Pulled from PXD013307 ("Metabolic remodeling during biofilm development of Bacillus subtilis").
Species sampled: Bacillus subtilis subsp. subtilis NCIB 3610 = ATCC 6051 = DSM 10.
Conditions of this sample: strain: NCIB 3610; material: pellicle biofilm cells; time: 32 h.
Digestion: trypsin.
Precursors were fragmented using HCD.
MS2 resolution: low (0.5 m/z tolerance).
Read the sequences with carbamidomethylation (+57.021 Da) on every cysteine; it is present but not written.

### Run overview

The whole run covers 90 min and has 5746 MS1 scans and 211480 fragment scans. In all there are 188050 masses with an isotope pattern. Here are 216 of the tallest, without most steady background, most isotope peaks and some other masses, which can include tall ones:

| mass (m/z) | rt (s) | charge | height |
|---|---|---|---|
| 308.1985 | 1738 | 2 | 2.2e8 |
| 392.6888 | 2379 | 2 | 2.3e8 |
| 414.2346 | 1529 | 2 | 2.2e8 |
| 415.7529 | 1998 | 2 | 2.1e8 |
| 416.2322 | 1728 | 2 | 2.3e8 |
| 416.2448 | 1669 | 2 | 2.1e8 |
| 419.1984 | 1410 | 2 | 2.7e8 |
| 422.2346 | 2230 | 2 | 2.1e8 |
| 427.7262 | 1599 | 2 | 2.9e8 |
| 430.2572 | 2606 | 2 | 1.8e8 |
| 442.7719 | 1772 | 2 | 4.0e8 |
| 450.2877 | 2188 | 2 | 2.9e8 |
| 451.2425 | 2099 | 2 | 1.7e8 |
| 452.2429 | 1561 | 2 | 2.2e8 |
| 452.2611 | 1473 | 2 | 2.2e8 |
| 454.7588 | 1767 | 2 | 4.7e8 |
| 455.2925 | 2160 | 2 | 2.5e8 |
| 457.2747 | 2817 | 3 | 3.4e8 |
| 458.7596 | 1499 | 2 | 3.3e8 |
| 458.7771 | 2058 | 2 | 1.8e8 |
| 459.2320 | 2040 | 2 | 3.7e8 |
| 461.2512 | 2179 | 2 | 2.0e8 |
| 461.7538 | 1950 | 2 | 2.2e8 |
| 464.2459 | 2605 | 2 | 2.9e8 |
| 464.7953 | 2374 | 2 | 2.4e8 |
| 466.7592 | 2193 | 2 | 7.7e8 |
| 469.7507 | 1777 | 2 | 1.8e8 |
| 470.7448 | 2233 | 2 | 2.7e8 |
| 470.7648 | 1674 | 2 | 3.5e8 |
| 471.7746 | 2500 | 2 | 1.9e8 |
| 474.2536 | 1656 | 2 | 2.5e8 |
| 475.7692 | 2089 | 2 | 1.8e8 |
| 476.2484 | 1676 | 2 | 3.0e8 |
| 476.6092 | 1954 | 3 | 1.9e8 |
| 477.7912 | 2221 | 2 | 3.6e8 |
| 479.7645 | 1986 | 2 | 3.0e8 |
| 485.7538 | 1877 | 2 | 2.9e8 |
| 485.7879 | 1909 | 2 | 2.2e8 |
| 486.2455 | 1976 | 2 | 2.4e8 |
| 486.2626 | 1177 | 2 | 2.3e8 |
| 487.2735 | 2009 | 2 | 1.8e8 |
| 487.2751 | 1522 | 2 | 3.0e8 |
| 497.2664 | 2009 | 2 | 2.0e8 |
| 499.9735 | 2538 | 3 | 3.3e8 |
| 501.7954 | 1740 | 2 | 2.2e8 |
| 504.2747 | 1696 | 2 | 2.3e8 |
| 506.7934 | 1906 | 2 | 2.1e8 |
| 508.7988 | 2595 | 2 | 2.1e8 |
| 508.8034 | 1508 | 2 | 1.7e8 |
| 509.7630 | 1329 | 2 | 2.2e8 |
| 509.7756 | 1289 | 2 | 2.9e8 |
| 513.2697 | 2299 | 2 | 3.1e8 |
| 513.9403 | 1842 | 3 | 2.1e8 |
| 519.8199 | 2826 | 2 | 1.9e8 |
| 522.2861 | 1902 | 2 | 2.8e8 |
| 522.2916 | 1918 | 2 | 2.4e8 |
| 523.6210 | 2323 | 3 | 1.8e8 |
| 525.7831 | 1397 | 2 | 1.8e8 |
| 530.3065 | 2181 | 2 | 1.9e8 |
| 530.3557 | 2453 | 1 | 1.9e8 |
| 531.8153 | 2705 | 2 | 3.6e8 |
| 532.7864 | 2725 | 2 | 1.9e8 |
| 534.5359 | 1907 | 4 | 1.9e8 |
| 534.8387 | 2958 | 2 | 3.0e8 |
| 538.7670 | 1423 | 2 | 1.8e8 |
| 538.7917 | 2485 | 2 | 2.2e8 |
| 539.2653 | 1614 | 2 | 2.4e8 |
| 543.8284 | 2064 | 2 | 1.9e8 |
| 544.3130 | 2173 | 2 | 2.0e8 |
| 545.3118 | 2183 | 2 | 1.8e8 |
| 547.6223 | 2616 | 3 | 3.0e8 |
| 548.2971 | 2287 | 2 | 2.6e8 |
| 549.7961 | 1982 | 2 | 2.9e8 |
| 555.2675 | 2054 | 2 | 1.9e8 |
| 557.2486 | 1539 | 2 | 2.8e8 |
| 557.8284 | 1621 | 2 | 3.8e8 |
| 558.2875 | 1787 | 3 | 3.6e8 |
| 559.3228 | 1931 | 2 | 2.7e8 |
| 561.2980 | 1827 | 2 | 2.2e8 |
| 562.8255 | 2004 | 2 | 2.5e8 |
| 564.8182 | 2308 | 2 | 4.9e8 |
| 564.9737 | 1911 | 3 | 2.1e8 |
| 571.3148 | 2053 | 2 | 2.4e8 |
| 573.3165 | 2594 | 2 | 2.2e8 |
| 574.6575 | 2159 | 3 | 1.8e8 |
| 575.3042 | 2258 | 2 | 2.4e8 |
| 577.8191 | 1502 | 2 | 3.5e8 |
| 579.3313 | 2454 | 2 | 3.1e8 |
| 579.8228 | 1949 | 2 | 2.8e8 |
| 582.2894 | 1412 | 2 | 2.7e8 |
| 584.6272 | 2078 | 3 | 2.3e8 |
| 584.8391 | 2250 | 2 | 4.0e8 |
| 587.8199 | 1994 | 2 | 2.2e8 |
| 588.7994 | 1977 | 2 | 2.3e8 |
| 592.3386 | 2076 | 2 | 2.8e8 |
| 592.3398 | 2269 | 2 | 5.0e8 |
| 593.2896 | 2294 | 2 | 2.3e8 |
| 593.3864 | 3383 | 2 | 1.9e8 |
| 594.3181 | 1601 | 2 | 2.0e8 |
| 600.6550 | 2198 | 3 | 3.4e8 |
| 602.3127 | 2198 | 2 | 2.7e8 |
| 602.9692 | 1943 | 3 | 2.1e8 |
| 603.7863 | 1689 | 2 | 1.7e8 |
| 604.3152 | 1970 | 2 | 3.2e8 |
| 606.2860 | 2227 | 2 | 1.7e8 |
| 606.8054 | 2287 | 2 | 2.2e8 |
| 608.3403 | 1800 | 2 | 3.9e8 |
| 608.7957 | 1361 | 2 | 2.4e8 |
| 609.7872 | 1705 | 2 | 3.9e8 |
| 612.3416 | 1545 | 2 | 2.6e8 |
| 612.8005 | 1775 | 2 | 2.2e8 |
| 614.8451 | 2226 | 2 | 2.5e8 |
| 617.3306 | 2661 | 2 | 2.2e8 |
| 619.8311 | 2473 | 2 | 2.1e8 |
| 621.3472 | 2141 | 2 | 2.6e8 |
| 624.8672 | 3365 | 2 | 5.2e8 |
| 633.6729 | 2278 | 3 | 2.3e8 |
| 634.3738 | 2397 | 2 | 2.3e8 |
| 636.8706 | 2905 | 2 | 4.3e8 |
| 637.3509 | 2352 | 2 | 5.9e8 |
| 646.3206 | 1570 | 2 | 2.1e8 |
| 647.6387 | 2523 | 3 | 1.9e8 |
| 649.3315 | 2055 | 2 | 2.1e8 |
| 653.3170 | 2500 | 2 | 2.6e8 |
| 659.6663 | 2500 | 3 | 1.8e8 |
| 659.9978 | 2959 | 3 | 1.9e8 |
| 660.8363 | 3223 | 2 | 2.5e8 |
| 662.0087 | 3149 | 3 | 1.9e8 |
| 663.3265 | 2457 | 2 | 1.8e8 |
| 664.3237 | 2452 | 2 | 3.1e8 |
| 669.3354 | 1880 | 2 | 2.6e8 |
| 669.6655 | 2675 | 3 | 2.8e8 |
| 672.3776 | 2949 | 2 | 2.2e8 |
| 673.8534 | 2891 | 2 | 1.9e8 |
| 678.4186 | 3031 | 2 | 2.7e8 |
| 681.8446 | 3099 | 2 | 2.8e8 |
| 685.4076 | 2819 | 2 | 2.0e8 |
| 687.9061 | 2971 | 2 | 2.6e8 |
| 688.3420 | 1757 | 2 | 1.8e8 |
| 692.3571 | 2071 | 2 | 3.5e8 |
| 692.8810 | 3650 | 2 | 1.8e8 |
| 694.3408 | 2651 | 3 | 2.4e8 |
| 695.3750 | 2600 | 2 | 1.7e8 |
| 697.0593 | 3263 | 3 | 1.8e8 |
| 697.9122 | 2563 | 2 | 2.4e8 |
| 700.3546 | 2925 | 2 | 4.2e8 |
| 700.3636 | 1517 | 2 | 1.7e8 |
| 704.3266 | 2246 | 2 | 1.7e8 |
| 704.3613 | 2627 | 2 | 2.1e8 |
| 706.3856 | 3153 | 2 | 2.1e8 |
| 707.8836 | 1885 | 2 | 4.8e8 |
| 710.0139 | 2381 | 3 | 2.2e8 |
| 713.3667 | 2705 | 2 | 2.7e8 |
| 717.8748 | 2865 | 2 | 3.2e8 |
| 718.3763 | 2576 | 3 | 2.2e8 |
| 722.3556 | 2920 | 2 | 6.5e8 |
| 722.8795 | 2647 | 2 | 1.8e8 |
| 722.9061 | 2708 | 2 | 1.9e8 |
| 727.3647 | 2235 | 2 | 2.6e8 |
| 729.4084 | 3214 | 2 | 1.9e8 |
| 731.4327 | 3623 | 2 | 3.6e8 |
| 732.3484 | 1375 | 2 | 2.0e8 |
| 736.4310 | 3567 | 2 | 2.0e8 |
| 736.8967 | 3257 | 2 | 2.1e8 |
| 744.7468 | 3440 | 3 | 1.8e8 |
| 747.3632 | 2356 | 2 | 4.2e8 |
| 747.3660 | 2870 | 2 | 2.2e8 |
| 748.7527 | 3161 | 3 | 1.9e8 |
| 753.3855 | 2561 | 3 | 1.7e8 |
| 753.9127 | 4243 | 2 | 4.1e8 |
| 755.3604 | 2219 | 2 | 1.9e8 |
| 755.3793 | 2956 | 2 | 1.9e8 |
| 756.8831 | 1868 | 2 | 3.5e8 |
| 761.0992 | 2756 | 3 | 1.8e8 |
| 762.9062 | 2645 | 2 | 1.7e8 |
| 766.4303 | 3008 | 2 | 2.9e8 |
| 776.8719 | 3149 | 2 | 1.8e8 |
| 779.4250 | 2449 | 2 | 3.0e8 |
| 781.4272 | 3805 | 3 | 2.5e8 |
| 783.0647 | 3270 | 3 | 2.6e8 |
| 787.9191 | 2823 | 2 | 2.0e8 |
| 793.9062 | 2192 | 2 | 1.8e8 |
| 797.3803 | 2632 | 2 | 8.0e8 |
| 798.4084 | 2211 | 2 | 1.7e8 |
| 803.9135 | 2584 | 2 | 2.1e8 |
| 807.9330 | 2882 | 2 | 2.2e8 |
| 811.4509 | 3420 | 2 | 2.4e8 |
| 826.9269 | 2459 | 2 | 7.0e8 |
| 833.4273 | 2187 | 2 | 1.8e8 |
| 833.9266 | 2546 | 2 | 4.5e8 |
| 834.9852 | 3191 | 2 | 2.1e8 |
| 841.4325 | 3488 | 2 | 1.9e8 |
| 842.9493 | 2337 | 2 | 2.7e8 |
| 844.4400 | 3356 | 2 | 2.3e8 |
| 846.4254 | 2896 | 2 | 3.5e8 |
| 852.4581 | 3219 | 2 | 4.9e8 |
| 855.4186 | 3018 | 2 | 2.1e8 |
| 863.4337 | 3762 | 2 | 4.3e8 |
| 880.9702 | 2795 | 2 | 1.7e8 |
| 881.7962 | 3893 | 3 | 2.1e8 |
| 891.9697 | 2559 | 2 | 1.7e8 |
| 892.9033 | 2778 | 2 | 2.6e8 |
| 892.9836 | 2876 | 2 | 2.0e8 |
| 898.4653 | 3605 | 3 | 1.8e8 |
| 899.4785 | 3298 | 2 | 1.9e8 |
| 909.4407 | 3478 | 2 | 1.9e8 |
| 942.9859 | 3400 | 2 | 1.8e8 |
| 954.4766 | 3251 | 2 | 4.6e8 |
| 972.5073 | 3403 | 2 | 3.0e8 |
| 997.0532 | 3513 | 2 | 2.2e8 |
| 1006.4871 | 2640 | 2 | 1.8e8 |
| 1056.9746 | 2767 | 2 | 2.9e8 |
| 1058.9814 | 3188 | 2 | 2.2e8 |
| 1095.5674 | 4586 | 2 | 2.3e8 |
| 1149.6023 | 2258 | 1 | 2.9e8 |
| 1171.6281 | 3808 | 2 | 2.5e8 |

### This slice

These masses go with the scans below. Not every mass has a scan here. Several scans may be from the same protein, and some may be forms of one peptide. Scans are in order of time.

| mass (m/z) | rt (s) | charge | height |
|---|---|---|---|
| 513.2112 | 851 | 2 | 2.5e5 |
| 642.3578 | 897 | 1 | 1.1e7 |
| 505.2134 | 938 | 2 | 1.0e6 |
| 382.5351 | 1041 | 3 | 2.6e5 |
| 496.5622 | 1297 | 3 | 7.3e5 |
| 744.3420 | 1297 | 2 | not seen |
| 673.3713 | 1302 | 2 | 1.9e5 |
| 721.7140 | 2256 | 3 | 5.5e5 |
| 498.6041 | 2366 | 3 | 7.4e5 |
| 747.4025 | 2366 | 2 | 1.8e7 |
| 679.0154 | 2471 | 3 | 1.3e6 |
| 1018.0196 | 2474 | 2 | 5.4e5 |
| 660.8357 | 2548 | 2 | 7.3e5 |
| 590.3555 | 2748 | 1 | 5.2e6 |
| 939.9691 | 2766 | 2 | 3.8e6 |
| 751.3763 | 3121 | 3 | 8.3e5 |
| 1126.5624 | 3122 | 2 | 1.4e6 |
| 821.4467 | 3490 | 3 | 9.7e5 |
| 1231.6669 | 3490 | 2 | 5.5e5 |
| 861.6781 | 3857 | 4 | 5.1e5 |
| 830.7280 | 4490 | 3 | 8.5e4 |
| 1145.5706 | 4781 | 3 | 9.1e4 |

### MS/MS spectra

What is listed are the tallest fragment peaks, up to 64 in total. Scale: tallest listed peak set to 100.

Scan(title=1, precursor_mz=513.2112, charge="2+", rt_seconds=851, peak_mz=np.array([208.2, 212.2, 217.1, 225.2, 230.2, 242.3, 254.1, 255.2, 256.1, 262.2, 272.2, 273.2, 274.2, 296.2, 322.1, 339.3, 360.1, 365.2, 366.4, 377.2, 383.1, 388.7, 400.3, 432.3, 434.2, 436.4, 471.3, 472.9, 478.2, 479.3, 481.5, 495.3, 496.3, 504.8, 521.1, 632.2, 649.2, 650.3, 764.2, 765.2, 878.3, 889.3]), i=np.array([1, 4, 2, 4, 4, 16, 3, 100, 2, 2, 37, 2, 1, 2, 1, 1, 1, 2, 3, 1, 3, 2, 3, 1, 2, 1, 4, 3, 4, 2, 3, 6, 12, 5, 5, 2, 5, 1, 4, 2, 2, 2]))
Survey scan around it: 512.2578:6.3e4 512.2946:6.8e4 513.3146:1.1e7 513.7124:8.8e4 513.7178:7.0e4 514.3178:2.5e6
Assigned peaks:
- 434.2: y3
- 521.1: y4
- 632.2: y5-NH3
- 649.2: y5
- 650.3: y5 iso1
- 764.2: y6
- 765.2: y6 iso1
Possible sequences: {"M(+15.99)NDQSCVR": "highly likely, 90%"}
Protein: Serine/threonine-protein kinase RsbT (rsbT, P42411)

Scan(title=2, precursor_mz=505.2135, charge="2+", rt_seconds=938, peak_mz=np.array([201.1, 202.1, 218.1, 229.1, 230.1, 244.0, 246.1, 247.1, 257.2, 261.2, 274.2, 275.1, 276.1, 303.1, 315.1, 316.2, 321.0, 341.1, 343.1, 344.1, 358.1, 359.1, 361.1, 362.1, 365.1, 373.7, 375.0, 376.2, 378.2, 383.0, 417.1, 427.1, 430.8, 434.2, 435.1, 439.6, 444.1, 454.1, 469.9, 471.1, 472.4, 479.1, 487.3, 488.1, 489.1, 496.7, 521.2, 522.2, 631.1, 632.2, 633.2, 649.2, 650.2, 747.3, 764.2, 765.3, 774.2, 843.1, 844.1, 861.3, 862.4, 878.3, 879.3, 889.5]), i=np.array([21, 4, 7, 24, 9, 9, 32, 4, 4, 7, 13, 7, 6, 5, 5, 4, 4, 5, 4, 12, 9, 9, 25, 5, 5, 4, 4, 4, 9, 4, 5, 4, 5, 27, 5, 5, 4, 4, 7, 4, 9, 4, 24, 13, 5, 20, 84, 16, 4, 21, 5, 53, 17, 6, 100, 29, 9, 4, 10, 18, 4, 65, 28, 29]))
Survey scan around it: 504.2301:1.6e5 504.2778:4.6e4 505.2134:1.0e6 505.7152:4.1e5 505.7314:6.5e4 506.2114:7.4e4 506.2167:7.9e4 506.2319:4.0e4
Compared with scan 1, the neutral mass is about 16.00 Da lighter. The peaks in common include scan 1's y3, y4, y5 and y6.
Assigned peaks:
- 218.1: a2
- 229.1: b2-NH3
- 246.1: b2
- 257.2: y2-NH3
- 261.2: y4²⁺
- 274.2: y2
- 343.1: b3-H2O
- 344.1: b3-NH3
- 361.1: b3
- 362.1: b3 iso1
- 417.1: y3-NH3
- 434.2: y3
- 435.1: y3 iso1
- 439.6: y7²⁺
- 521.2: y4
- 522.2: y4 iso1
- 632.2: y5-NH3
- 633.2: y5-NH3 iso1
- 649.2: y5
- 650.2: y5 iso1
- 747.3: y6-NH3
- 764.2: y6
- 765.3: y6 iso1
- 861.3: y7-NH3
- 862.4: y7-NH3 iso1
- 878.3: y7
- 879.3: y7 iso1
Possible sequences: {"MNDQSCVR": "almost certain, 99%"}
Protein: Serine/threonine-protein kinase RsbT (rsbT, P42411)

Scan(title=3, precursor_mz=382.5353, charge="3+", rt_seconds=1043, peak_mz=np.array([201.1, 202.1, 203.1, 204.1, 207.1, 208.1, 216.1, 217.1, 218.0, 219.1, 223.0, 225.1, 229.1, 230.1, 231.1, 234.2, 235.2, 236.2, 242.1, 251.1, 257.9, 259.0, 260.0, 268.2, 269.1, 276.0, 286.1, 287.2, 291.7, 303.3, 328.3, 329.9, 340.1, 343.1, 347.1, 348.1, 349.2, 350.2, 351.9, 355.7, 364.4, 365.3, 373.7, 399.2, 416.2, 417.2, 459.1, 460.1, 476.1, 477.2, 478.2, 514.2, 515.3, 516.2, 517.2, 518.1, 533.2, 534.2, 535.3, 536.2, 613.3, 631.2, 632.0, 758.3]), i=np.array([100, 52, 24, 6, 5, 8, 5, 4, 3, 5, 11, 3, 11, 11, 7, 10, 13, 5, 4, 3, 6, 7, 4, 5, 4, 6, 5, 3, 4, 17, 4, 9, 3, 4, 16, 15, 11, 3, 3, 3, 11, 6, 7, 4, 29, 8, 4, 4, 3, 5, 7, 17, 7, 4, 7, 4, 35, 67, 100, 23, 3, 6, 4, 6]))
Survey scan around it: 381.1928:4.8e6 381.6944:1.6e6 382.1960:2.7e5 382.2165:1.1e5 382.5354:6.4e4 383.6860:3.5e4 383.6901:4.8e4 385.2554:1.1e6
Assigned peaks:
- 201.1: y2-NH3
- 230.1: b2
- 416.2: b4
- 417.2: b4 iso1
- 517.2: b5
Possible sequences: {"DNADTLAARAK": "less likely, 25%", "GDSKNEVLQR": "less likely, 25%"}
Protein: Sporulation-specific N-acetylmuramoyl-L-alanine amidase (cwlC, Q06320), if the peptide is right

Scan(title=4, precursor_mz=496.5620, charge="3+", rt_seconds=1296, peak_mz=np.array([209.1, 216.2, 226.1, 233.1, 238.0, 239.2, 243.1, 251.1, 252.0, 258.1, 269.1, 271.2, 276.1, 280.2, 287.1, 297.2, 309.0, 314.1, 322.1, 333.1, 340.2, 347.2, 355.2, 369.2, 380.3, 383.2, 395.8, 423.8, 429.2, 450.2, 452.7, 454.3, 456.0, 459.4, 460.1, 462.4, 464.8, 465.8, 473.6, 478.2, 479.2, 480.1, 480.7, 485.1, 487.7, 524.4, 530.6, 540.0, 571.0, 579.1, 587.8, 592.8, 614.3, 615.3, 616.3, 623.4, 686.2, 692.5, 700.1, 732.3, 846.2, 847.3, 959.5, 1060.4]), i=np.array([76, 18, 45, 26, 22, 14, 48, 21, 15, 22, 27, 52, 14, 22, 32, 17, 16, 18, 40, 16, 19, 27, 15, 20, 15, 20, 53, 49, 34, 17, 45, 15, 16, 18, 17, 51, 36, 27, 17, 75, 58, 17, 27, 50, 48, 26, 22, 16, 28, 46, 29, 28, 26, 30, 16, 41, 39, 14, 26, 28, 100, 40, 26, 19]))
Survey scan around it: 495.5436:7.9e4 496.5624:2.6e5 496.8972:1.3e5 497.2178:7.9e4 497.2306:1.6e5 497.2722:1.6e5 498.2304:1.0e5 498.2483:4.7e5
Assigned peaks:
- 226.1: b2-NH3
- 243.1: b2
- 258.1: y2-H2O
- 276.1: y2
- 314.1: b3
- 322.1: b6²⁺
- 347.2: y3
- 423.8: y7²⁺
- 478.2: y4
- 530.6: y9²⁺
- 587.8: y10²⁺
- 615.3: y5
- 616.3: y5 iso1
- 623.4: y11²⁺
- 686.2: y6
- 846.2: y7
- 847.3: y7 iso1
- 959.5: y8
- 1060.4: y9
Possible sequences: {"NQANTICAHMAEK": "almost certain, 99%"}
Protein: Central glycolytic genes regulator (cggR, O32253)

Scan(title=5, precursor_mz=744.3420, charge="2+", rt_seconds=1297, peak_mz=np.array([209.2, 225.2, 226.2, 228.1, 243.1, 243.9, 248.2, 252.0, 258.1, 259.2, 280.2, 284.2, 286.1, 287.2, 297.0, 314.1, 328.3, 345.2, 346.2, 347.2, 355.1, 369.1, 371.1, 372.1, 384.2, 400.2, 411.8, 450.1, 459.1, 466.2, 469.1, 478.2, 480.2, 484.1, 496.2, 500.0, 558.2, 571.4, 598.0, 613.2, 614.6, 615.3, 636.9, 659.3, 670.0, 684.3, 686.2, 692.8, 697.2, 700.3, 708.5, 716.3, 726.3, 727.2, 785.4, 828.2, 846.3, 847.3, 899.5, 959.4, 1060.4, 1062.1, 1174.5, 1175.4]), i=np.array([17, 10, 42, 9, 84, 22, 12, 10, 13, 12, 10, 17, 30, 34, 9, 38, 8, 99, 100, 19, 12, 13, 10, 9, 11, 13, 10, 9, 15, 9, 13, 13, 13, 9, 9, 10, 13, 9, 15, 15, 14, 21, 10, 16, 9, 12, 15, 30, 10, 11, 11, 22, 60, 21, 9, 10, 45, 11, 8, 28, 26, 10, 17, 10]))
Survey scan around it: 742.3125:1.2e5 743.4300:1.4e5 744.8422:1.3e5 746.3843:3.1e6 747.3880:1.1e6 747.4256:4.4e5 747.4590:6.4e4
The same neutral mass as scan 4, in a different charge state and at about the same time. Recurring here: that scan's b2, b3, y4, y5, y6, y7, y8 and y9.
Assigned peaks:
- 243.1: b2
- 258.1: y2-H2O
- 286.1: a3
- 297.0: b3-NH3
- 314.1: b3
- 400.2: a4
- 478.2: y4
- 480.2: y8²⁺
- 615.3: y5
- 686.2: y6
- 846.3: y7
- 847.3: y7 iso1
- 959.4: y8
- 1060.4: y9
- 1174.5: y10
- 1175.4: y10 iso1
Possible sequences: {"NQANTICAHMAEK": "almost certain, 99%"}
Protein: Central glycolytic genes regulator (cggR, O32253)

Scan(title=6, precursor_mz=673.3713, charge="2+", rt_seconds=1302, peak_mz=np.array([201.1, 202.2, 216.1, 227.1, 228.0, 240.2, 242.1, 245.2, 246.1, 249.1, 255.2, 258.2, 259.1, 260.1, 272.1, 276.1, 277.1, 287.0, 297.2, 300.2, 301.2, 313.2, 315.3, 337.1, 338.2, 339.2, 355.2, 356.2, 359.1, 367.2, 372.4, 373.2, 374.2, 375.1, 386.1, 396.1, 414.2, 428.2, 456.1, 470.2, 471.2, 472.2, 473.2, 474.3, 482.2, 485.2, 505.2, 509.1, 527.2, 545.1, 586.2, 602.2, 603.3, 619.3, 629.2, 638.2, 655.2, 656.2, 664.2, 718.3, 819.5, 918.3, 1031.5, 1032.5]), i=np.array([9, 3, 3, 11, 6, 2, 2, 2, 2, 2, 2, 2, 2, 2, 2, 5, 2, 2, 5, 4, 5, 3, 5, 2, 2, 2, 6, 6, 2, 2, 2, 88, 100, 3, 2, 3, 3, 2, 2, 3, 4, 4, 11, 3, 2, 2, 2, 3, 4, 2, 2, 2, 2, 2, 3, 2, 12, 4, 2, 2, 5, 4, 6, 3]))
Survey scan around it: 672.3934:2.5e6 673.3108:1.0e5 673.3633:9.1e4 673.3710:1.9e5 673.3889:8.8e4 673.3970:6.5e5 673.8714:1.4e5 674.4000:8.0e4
Assigned peaks:
- 216.1: b2
- 297.2: b3-H2O
- 315.3: b3
- 428.2: b4
- 527.2: b5
- 819.5: y8
- 1031.5: y10
- 1032.5: y10 iso1
Possible sequences: {"NTVLVTDEGAAKK": "highly likely, 90%"}
Protein: Central glycolytic genes regulator (cggR, O32253)

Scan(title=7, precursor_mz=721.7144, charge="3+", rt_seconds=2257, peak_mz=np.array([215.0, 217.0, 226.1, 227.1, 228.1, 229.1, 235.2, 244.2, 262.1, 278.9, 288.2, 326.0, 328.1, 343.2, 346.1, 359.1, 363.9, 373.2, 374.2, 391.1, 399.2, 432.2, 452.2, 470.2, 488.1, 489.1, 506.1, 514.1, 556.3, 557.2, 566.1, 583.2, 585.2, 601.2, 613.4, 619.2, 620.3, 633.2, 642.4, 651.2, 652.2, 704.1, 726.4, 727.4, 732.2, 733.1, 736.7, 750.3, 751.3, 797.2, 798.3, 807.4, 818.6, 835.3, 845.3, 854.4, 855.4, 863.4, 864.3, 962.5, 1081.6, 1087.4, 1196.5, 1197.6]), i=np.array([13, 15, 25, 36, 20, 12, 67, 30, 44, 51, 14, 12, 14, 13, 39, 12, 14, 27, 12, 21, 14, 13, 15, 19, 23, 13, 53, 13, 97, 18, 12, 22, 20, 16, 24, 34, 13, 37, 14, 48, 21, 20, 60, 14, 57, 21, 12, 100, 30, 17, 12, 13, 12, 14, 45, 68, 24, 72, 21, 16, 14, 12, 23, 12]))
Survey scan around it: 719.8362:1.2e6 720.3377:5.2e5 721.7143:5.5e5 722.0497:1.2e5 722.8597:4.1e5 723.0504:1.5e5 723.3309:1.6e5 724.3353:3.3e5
Assigned peaks:
- 278.9: y5²⁺
- 359.1: b3
- 363.9: y7²⁺
- 399.2: y8²⁺
- 470.2: b4-H2O
- 488.1: b4
- 556.3: y5
- 557.2: y5 iso1
- 585.2: b5-H2O or y13²⁺
- 651.2: y6-H2O
- 652.2: y6-H2O iso1
- 726.4: y7
- 727.4: y7 iso1
- 797.2: y8
- 807.4: b7
- 854.4: y9
- 855.4: y9 iso1
- 1081.6: y12
- 1196.5: b12
- 1197.6: b12 iso1
Possible sequences: {"KVMEDGFSTSGGLGAGLPGVKR": "almost certain, 99%"}
Protein: Serine/threonine-protein kinase RsbT (rsbT, P42411)

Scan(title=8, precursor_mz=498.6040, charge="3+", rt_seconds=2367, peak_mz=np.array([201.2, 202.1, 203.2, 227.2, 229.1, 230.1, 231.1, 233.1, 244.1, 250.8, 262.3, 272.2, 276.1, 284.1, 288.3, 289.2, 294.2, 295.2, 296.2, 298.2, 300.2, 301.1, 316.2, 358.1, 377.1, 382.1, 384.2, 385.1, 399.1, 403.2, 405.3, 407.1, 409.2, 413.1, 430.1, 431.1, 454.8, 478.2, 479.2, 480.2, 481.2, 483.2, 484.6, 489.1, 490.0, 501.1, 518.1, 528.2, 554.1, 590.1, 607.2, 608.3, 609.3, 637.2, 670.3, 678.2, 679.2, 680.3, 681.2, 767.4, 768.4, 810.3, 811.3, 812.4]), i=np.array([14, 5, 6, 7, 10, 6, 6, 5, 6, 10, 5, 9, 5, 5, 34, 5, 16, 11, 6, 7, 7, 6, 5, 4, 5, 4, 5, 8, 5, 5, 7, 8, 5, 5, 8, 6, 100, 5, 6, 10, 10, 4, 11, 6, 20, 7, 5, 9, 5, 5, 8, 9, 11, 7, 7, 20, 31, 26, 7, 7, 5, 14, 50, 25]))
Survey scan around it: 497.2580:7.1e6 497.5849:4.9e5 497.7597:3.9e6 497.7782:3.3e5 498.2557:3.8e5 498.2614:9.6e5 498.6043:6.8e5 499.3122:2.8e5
Assigned peaks:
- 227.2: b2
- 250.8: y4²⁺
- 288.3: y2
- 298.2: b3
- 403.2: y3
- 767.4: y7
Possible sequences: {"IIAEDQGPGIPDIR": "highly likely, 90%"}
Protein: Serine/threonine-protein kinase RsbT (rsbT, P42411)

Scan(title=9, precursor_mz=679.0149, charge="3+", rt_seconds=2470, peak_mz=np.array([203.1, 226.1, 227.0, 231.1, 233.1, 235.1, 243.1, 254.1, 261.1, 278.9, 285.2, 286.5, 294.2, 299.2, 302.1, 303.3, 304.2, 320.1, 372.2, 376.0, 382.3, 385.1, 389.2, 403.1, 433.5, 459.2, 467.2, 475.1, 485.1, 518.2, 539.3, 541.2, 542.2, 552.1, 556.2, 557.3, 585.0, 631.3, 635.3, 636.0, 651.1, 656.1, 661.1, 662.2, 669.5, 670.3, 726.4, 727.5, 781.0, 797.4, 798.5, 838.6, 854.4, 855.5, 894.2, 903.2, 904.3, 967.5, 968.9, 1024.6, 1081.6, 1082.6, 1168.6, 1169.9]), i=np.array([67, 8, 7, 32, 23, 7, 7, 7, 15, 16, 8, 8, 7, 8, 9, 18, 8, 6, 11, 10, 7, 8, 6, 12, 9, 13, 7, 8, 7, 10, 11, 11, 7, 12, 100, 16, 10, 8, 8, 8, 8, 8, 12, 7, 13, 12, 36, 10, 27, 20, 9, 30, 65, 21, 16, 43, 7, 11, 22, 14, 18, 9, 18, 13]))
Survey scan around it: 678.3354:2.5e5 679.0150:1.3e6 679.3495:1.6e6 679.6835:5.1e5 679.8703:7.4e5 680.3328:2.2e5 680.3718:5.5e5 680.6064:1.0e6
Against scan 7, this peptide measures about 128.10 Da lighter. Recurring here: scan 7's y5, y5²⁺, y7, y8, y9 and y12. Shifted by that mass: that scan's b3 to 231.1 (b2 here).
Assigned peaks:
- 203.1: a2
- 231.1: b2
- 278.9: y5²⁺
- 285.2: y2-H2O
- 385.1: y3-NH3
- 459.2: y4
- 475.1: b4
- 539.3: y5-NH3
- 541.2: y12²⁺
- 556.2: y5
- 557.3: y5 iso1
- 585.0: y13²⁺
- 635.3: y14²⁺
- 661.1: b6-H2O
- 669.5: y6
- 726.4: y7
- 727.5: y7 iso1
- 781.0: y17²⁺
- 797.4: y8
- 798.5: y8 iso1
- 838.6: y18²⁺
- 854.4: y9
- 855.5: y9 iso1
- 903.2: y19²⁺
- 967.5: y10
- 968.9: y20²⁺
- 1024.6: y11
- 1081.6: y12
- 1082.6: y12 iso1
- 1168.6: y13
Possible sequences: {"VMEDGFSTSGGLGAGLPGVKR": "almost certain, 99%"}
Protein: Serine/threonine-protein kinase RsbT (rsbT, P42411)

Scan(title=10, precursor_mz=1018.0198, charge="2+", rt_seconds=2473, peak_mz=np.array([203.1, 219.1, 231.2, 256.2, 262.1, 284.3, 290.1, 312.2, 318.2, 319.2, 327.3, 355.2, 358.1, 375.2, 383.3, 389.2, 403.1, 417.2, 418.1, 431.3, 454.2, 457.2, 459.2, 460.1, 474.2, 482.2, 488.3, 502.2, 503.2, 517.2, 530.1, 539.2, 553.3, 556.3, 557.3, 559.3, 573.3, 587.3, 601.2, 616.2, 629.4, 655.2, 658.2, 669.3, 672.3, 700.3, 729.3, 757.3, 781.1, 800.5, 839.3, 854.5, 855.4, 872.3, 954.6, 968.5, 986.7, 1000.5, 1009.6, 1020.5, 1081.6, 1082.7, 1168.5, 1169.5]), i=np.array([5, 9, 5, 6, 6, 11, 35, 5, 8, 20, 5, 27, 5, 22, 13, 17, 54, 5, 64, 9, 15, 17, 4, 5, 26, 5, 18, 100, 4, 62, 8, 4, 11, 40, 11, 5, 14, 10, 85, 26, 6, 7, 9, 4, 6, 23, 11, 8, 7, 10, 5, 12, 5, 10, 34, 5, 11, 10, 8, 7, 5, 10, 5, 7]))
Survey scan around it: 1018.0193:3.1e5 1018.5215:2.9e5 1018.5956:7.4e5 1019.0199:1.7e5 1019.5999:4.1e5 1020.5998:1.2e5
Same neutral mass as scan 9, in a different charge state and at about the same time. Recurring here: that scan's y4, y5, y6, y9, y12, y13, y17²⁺ and y20²⁺.
Assigned peaks:
- 203.1: a2
- 231.2: b2
- 457.2: b4-H2O
- 459.2: y4
- 539.2: y5-NH3
- 556.3: y5
- 557.3: y5 iso1
- 669.3: y6
- 781.1: y17²⁺
- 839.3: a8
- 854.5: y9
- 855.4: y9 iso1
- 954.6: b9
- 968.5: y20²⁺
- 1081.6: y12
- 1168.5: y13
Possible sequences: {"VMEDGFSTSGGLGAGLPGVKR": "highly likely, 90%"}
Protein: Serine/threonine-protein kinase RsbT (rsbT, P42411)

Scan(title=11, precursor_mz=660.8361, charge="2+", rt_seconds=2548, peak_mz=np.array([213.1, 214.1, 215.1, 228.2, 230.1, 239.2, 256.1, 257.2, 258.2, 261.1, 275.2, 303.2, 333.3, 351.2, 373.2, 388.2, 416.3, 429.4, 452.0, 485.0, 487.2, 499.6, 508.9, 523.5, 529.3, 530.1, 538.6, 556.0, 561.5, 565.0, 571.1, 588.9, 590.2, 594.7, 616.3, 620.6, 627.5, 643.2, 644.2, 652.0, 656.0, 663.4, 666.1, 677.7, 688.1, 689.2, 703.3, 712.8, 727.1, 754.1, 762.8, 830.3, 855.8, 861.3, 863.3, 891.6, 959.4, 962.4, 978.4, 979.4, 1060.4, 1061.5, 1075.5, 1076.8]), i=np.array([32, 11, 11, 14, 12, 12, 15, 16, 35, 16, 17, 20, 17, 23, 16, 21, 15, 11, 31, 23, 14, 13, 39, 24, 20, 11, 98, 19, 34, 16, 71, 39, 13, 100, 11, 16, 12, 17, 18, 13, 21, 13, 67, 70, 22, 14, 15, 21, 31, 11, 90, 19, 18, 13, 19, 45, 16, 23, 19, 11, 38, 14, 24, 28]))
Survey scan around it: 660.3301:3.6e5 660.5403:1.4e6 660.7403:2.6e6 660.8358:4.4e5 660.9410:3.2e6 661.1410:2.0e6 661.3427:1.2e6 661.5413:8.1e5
Assigned peaks:
- 228.2: y2-H2O
- 261.1: b2
- 416.3: y4
- 529.3: y5
- 644.2: y6
- 652.0: parent-H2O²⁺
- 830.3: y7
- 959.4: y8
- 1060.4: y9
- 1061.5: y9 iso1
- 1075.5: b9
Possible sequences: {"IM(+15.99)TEWDIVAAR": "highly likely, 90%"}
Protein: Serine/threonine-protein kinase RsbT (rsbT, P42411)

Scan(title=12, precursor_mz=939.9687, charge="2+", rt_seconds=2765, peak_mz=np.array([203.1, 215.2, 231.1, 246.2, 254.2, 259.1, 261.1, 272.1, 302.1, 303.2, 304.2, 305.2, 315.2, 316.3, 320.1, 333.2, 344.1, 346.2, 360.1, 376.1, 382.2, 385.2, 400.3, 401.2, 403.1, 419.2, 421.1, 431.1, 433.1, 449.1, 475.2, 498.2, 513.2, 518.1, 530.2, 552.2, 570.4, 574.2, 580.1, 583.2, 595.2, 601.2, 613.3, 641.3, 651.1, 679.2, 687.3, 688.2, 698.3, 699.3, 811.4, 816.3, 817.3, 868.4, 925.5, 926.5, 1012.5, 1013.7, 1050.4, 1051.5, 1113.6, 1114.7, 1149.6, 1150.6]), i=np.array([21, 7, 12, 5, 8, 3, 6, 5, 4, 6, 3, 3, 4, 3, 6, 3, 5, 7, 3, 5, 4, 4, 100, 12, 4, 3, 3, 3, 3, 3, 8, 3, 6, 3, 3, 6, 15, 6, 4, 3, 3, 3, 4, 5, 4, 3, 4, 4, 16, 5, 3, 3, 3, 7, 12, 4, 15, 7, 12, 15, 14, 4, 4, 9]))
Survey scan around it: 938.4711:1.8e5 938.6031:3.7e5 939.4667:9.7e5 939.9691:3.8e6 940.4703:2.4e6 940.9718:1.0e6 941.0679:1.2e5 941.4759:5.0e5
Relative to scan 9, the neutral mass is about 156.10 Da lighter. Recurring here: that scan's b2 and b4. Shifted by that mass: scan 9's y4 to 303.2 (y3 here), y5 to 400.3 (y4 here), y6 to 513.2 (y5 here), y7 to 570.4 (y6 here), y8 to 641.3 (y7 here).
Assigned peaks:
- 203.1: a2
- 231.1: b2
- 246.2: y2
- 303.2: y3
- 360.1: b3
- 382.2: y4-H2O
- 400.3: y4
- 401.2: y4 iso1
- 475.2: b4
- 513.2: y5
- 570.4: y6
- 641.3: y7
- 651.1: a6
- 679.2: b6
- 698.3: y8
- 699.3: y8 iso1
- 811.4: y9
- 868.4: y10
- 925.5: y11
- 926.5: y11 iso1
- 1012.5: y12
- 1013.7: y12 iso1
- 1050.4: b11-H2O
- 1113.6: y13
- 1114.7: y13 iso1
Possible sequences: {"VMEDGFSTSGGLGAGLPGVK": "almost certain, 99%"}
Protein: Serine/threonine-protein kinase RsbT (rsbT, P42411)

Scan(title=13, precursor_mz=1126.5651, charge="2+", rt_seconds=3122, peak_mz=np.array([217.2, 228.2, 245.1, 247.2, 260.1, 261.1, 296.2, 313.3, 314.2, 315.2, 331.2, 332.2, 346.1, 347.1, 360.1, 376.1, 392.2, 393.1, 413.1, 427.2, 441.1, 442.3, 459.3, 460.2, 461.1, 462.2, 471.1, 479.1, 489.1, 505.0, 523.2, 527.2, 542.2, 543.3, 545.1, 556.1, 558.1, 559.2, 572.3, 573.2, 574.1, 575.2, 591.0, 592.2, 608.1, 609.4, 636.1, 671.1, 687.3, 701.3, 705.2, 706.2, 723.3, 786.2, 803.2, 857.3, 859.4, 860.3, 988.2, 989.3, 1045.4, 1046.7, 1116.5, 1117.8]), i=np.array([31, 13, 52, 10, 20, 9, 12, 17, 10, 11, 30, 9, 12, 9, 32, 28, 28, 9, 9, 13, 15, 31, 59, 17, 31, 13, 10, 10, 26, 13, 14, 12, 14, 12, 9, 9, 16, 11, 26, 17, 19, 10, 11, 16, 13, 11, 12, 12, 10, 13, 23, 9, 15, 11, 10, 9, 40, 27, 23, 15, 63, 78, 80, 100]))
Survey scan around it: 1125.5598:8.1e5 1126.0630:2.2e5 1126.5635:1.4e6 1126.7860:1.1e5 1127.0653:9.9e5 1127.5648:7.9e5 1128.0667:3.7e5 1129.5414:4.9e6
Assigned peaks:
- 217.2: a2
- 245.1: b2
- 260.1: y2
- 331.2: y3
- 360.1: b3
- 441.1: y4-H2O
- 459.3: y4
- 460.2: y4 iso1
- 461.1: a4
- 471.1: b4-H2O
- 489.1: b4
- 523.2: y10²⁺
- 572.3: y5
- 608.1: a5 or y12²⁺
- 636.1: b5
- 701.3: y6
- 705.2: b6-H2O
- 706.2: b6-H2O iso1
- 723.3: b6
- 859.4: y8
- 860.3: y8 iso1
- 1045.4: y10
- 1116.5: y11
- 1117.8: parent-H2O²⁺
Possible sequences: {"LMDEFSLNSVAGEGTEIQAIK": "almost certain, 99%"}
Protein: Serine/threonine-protein kinase RsbT (rsbT, P42411)

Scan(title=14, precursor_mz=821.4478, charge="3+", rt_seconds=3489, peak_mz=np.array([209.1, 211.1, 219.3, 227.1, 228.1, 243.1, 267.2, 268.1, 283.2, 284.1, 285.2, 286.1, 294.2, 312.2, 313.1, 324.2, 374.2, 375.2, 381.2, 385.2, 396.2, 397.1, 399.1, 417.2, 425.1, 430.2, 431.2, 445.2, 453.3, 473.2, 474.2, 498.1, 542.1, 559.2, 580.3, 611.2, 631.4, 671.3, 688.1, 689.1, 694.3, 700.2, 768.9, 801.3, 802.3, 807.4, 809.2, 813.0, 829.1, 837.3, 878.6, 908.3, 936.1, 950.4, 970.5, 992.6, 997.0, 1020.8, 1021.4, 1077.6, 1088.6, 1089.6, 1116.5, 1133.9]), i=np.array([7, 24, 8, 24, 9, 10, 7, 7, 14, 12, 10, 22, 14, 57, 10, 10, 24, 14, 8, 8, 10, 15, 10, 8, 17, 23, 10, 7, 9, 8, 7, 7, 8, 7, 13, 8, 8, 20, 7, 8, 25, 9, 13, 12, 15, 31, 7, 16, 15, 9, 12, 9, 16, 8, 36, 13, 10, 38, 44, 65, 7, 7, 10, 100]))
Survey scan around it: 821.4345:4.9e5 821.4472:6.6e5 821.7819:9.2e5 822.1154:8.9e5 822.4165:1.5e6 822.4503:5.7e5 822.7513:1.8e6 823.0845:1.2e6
Assigned peaks:
- 209.1: b2-H2O
- 227.1: b2
- 374.2: b3
- 430.2: y4
- 445.2: a4
- 473.2: b4
- 559.2: y5
- 671.3: y6-NH3
- 801.3: y7
- 1088.6: y10
Possible sequences: {"LLFVPGQLSQGAYSSIIEEPSVK": "highly likely, 90%"}
Protein: Central glycolytic genes regulator (cggR, O32253)

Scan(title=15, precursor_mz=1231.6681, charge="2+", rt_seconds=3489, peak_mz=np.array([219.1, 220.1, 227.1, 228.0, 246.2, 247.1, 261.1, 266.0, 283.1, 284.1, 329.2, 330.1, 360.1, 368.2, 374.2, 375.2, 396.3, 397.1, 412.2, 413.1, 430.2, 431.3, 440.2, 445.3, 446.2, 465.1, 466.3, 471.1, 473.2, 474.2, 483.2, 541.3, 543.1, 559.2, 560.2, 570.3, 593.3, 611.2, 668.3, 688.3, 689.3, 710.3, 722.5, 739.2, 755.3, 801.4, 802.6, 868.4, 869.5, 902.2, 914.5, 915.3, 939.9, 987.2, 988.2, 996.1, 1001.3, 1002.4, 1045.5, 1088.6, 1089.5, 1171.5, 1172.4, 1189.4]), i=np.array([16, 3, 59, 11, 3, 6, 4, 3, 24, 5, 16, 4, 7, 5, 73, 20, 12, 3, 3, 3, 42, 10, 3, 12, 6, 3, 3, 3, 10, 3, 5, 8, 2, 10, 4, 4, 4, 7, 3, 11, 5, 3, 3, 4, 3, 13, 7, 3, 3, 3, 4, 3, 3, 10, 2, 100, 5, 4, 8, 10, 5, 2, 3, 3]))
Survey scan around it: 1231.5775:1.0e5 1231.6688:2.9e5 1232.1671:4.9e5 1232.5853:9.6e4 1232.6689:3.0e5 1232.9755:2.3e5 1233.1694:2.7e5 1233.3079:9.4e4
Same neutral mass as scan 14, at another charge and at about the same time. Recurring here: that scan's b2, b3, b4, y4, y5, y7 and y10.
Assigned peaks:
- 227.1: b2
- 246.2: y2
- 374.2: b3
- 375.2: b3 iso1
- 412.2: y4-H2O
- 430.2: y4
- 431.3: y4 iso1
- 445.3: a4
- 473.2: b4
- 474.2: b4 iso1
- 541.3: y5-H2O
- 559.2: y5
- 560.2: y5 iso1
- 570.3: b5
- 688.3: y6
- 689.3: y6 iso1
- 755.3: b7
- 801.4: y7
- 868.4: b8
- 914.5: y8
- 1045.5: y20²⁺
- 1088.6: y10
- 1089.5: y10 iso1
Possible sequences: {"LLFVPGQLSQGAYSSIIEEPSVK": "almost certain, 99%"}
Protein: Central glycolytic genes regulator (cggR, O32253)

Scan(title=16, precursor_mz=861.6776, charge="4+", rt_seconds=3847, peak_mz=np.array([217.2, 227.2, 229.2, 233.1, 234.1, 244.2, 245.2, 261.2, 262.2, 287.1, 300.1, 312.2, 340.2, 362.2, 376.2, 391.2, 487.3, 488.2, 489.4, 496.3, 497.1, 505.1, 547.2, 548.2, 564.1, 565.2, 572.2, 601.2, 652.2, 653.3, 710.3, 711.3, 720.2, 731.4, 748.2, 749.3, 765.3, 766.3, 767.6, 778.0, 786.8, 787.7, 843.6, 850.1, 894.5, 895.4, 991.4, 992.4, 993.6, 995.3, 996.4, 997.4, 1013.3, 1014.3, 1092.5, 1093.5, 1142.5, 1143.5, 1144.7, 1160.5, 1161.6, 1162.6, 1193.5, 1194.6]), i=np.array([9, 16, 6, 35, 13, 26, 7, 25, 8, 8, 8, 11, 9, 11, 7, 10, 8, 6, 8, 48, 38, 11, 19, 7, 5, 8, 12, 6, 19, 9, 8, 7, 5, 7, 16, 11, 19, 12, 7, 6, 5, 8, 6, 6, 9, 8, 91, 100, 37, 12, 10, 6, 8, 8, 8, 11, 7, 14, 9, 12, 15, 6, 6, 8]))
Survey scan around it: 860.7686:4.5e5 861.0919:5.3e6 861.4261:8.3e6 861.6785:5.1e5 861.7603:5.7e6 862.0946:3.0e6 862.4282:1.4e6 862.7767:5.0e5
Assigned peaks:
- 487.3: y4-H2O
- 505.1: y4
- 601.2: y5-NH3
- 748.2: b7 or y6-NH3
- 765.3: y6
- 766.3: y6 iso1
- 992.4: y19²⁺
- 1092.5: y10
Possible sequences: {"ANYALSKGVPIFVTEWGTSDASGNGGVFLDQSR": "highly likely, 90%"}
Protein: Endoglucanase (E5KCL6)

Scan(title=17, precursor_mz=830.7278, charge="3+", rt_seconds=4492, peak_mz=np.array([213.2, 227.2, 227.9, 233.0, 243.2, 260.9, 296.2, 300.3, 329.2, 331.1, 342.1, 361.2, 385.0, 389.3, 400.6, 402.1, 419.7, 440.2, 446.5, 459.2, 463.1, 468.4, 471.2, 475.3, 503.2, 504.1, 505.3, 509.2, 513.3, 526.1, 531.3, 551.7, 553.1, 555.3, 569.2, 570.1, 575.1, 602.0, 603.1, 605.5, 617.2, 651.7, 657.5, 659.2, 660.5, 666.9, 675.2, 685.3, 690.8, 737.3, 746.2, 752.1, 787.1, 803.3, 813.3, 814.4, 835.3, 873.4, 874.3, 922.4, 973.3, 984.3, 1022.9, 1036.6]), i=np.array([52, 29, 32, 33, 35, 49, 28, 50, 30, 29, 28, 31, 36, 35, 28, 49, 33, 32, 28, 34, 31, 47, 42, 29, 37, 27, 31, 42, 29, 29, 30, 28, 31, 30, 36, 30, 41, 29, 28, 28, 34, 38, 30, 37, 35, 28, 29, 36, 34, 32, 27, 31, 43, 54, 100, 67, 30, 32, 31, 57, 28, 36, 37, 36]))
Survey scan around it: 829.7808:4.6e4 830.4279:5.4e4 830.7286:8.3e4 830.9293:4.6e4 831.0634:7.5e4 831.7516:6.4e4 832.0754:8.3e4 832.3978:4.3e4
Assigned peaks:
- 835.3: y7
- 922.4: y8
Possible sequences: {"TNGM(+15.99)TLTEEGYELLSVLEDTMK": "about even, 60%"}
Protein: Central glycolytic genes regulator (cggR, O32253), if the peptide is right

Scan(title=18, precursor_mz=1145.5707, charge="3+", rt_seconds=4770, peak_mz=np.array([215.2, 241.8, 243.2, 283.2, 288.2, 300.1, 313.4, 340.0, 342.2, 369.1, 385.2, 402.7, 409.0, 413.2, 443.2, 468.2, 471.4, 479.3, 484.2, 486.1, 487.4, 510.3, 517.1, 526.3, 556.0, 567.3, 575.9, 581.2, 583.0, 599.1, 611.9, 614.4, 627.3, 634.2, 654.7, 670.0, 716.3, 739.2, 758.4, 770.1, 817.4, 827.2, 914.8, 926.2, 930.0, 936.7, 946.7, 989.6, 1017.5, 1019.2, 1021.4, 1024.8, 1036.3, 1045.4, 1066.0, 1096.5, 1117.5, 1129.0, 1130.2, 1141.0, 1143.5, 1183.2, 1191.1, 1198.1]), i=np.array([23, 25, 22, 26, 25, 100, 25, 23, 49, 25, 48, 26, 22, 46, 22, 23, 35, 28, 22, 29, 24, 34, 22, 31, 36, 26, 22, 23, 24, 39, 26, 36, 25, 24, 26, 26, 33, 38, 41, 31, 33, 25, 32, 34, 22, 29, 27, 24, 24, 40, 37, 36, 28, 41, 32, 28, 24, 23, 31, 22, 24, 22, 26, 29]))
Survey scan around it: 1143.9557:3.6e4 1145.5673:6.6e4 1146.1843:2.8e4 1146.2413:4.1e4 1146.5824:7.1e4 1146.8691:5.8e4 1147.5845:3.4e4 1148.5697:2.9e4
Assigned peaks: no ion series assigned
Possible sequences: not identified

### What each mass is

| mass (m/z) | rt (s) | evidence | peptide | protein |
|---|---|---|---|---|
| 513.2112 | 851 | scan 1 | M(+15.99)NDQSCVR | rsbT |
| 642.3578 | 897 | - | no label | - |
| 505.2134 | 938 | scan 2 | MNDQSCVR | rsbT |
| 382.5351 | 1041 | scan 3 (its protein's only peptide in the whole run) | DNADTLAARAK (only a guess) | cwlC, if the peptide is right (rests on one peptide) |
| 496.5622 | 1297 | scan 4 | NQANTICAHMAEK | cggR |
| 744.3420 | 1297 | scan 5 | NQANTICAHMAEK | cggR |
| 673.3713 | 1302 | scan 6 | NTVLVTDEGAAKK | cggR |
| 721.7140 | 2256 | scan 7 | KVMEDGFSTSGGLGAGLPGVKR | rsbT |
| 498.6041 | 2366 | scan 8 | IIAEDQGPGIPDIR | rsbT |
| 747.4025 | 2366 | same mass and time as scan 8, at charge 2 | IIAEDQGPGIPDIR | rsbT |
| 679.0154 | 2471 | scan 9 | VMEDGFSTSGGLGAGLPGVKR | rsbT |
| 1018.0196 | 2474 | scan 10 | VMEDGFSTSGGLGAGLPGVKR | rsbT |
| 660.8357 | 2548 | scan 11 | IM(+15.99)TEWDIVAAR | rsbT |
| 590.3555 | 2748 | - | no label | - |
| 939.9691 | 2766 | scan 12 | VMEDGFSTSGGLGAGLPGVK | rsbT |
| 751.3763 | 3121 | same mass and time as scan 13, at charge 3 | LMDEFSLNSVAGEGTEIQAIK | rsbT |
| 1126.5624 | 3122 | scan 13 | LMDEFSLNSVAGEGTEIQAIK | rsbT |
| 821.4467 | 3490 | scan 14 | LLFVPGQLSQGAYSSIIEEPSVK | cggR |
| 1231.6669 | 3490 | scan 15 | LLFVPGQLSQGAYSSIIEEPSVK | cggR |
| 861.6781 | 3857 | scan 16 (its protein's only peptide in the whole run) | ANYALSKGVPIFVTEWGTSDASGNGGVFLDQSR | Endoglucanase (E5KCL6) (rests on one peptide) |
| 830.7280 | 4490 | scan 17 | TNGM(+15.99)TLTEEGYELLSVLEDTMK (uncertain) | cggR, if the peptide is right |
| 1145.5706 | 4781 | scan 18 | no label | - |

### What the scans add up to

- Scans 1, 2, 7, 8, 9, 10, 11, 12 and 13: 7 peptides of Serine/threonine-protein kinase RsbT (rsbT, P42411). These scans cover residues 1-19 and 74-130 of its 133 residues.
- Scans 4, 5, 6, 14 and 15: 3 peptides of Central glycolytic genes regulator (cggR, O32253). These scans cover residues 184-196, 203-225 and 323-335 of its 340 residues. Scan 17 may belong here too.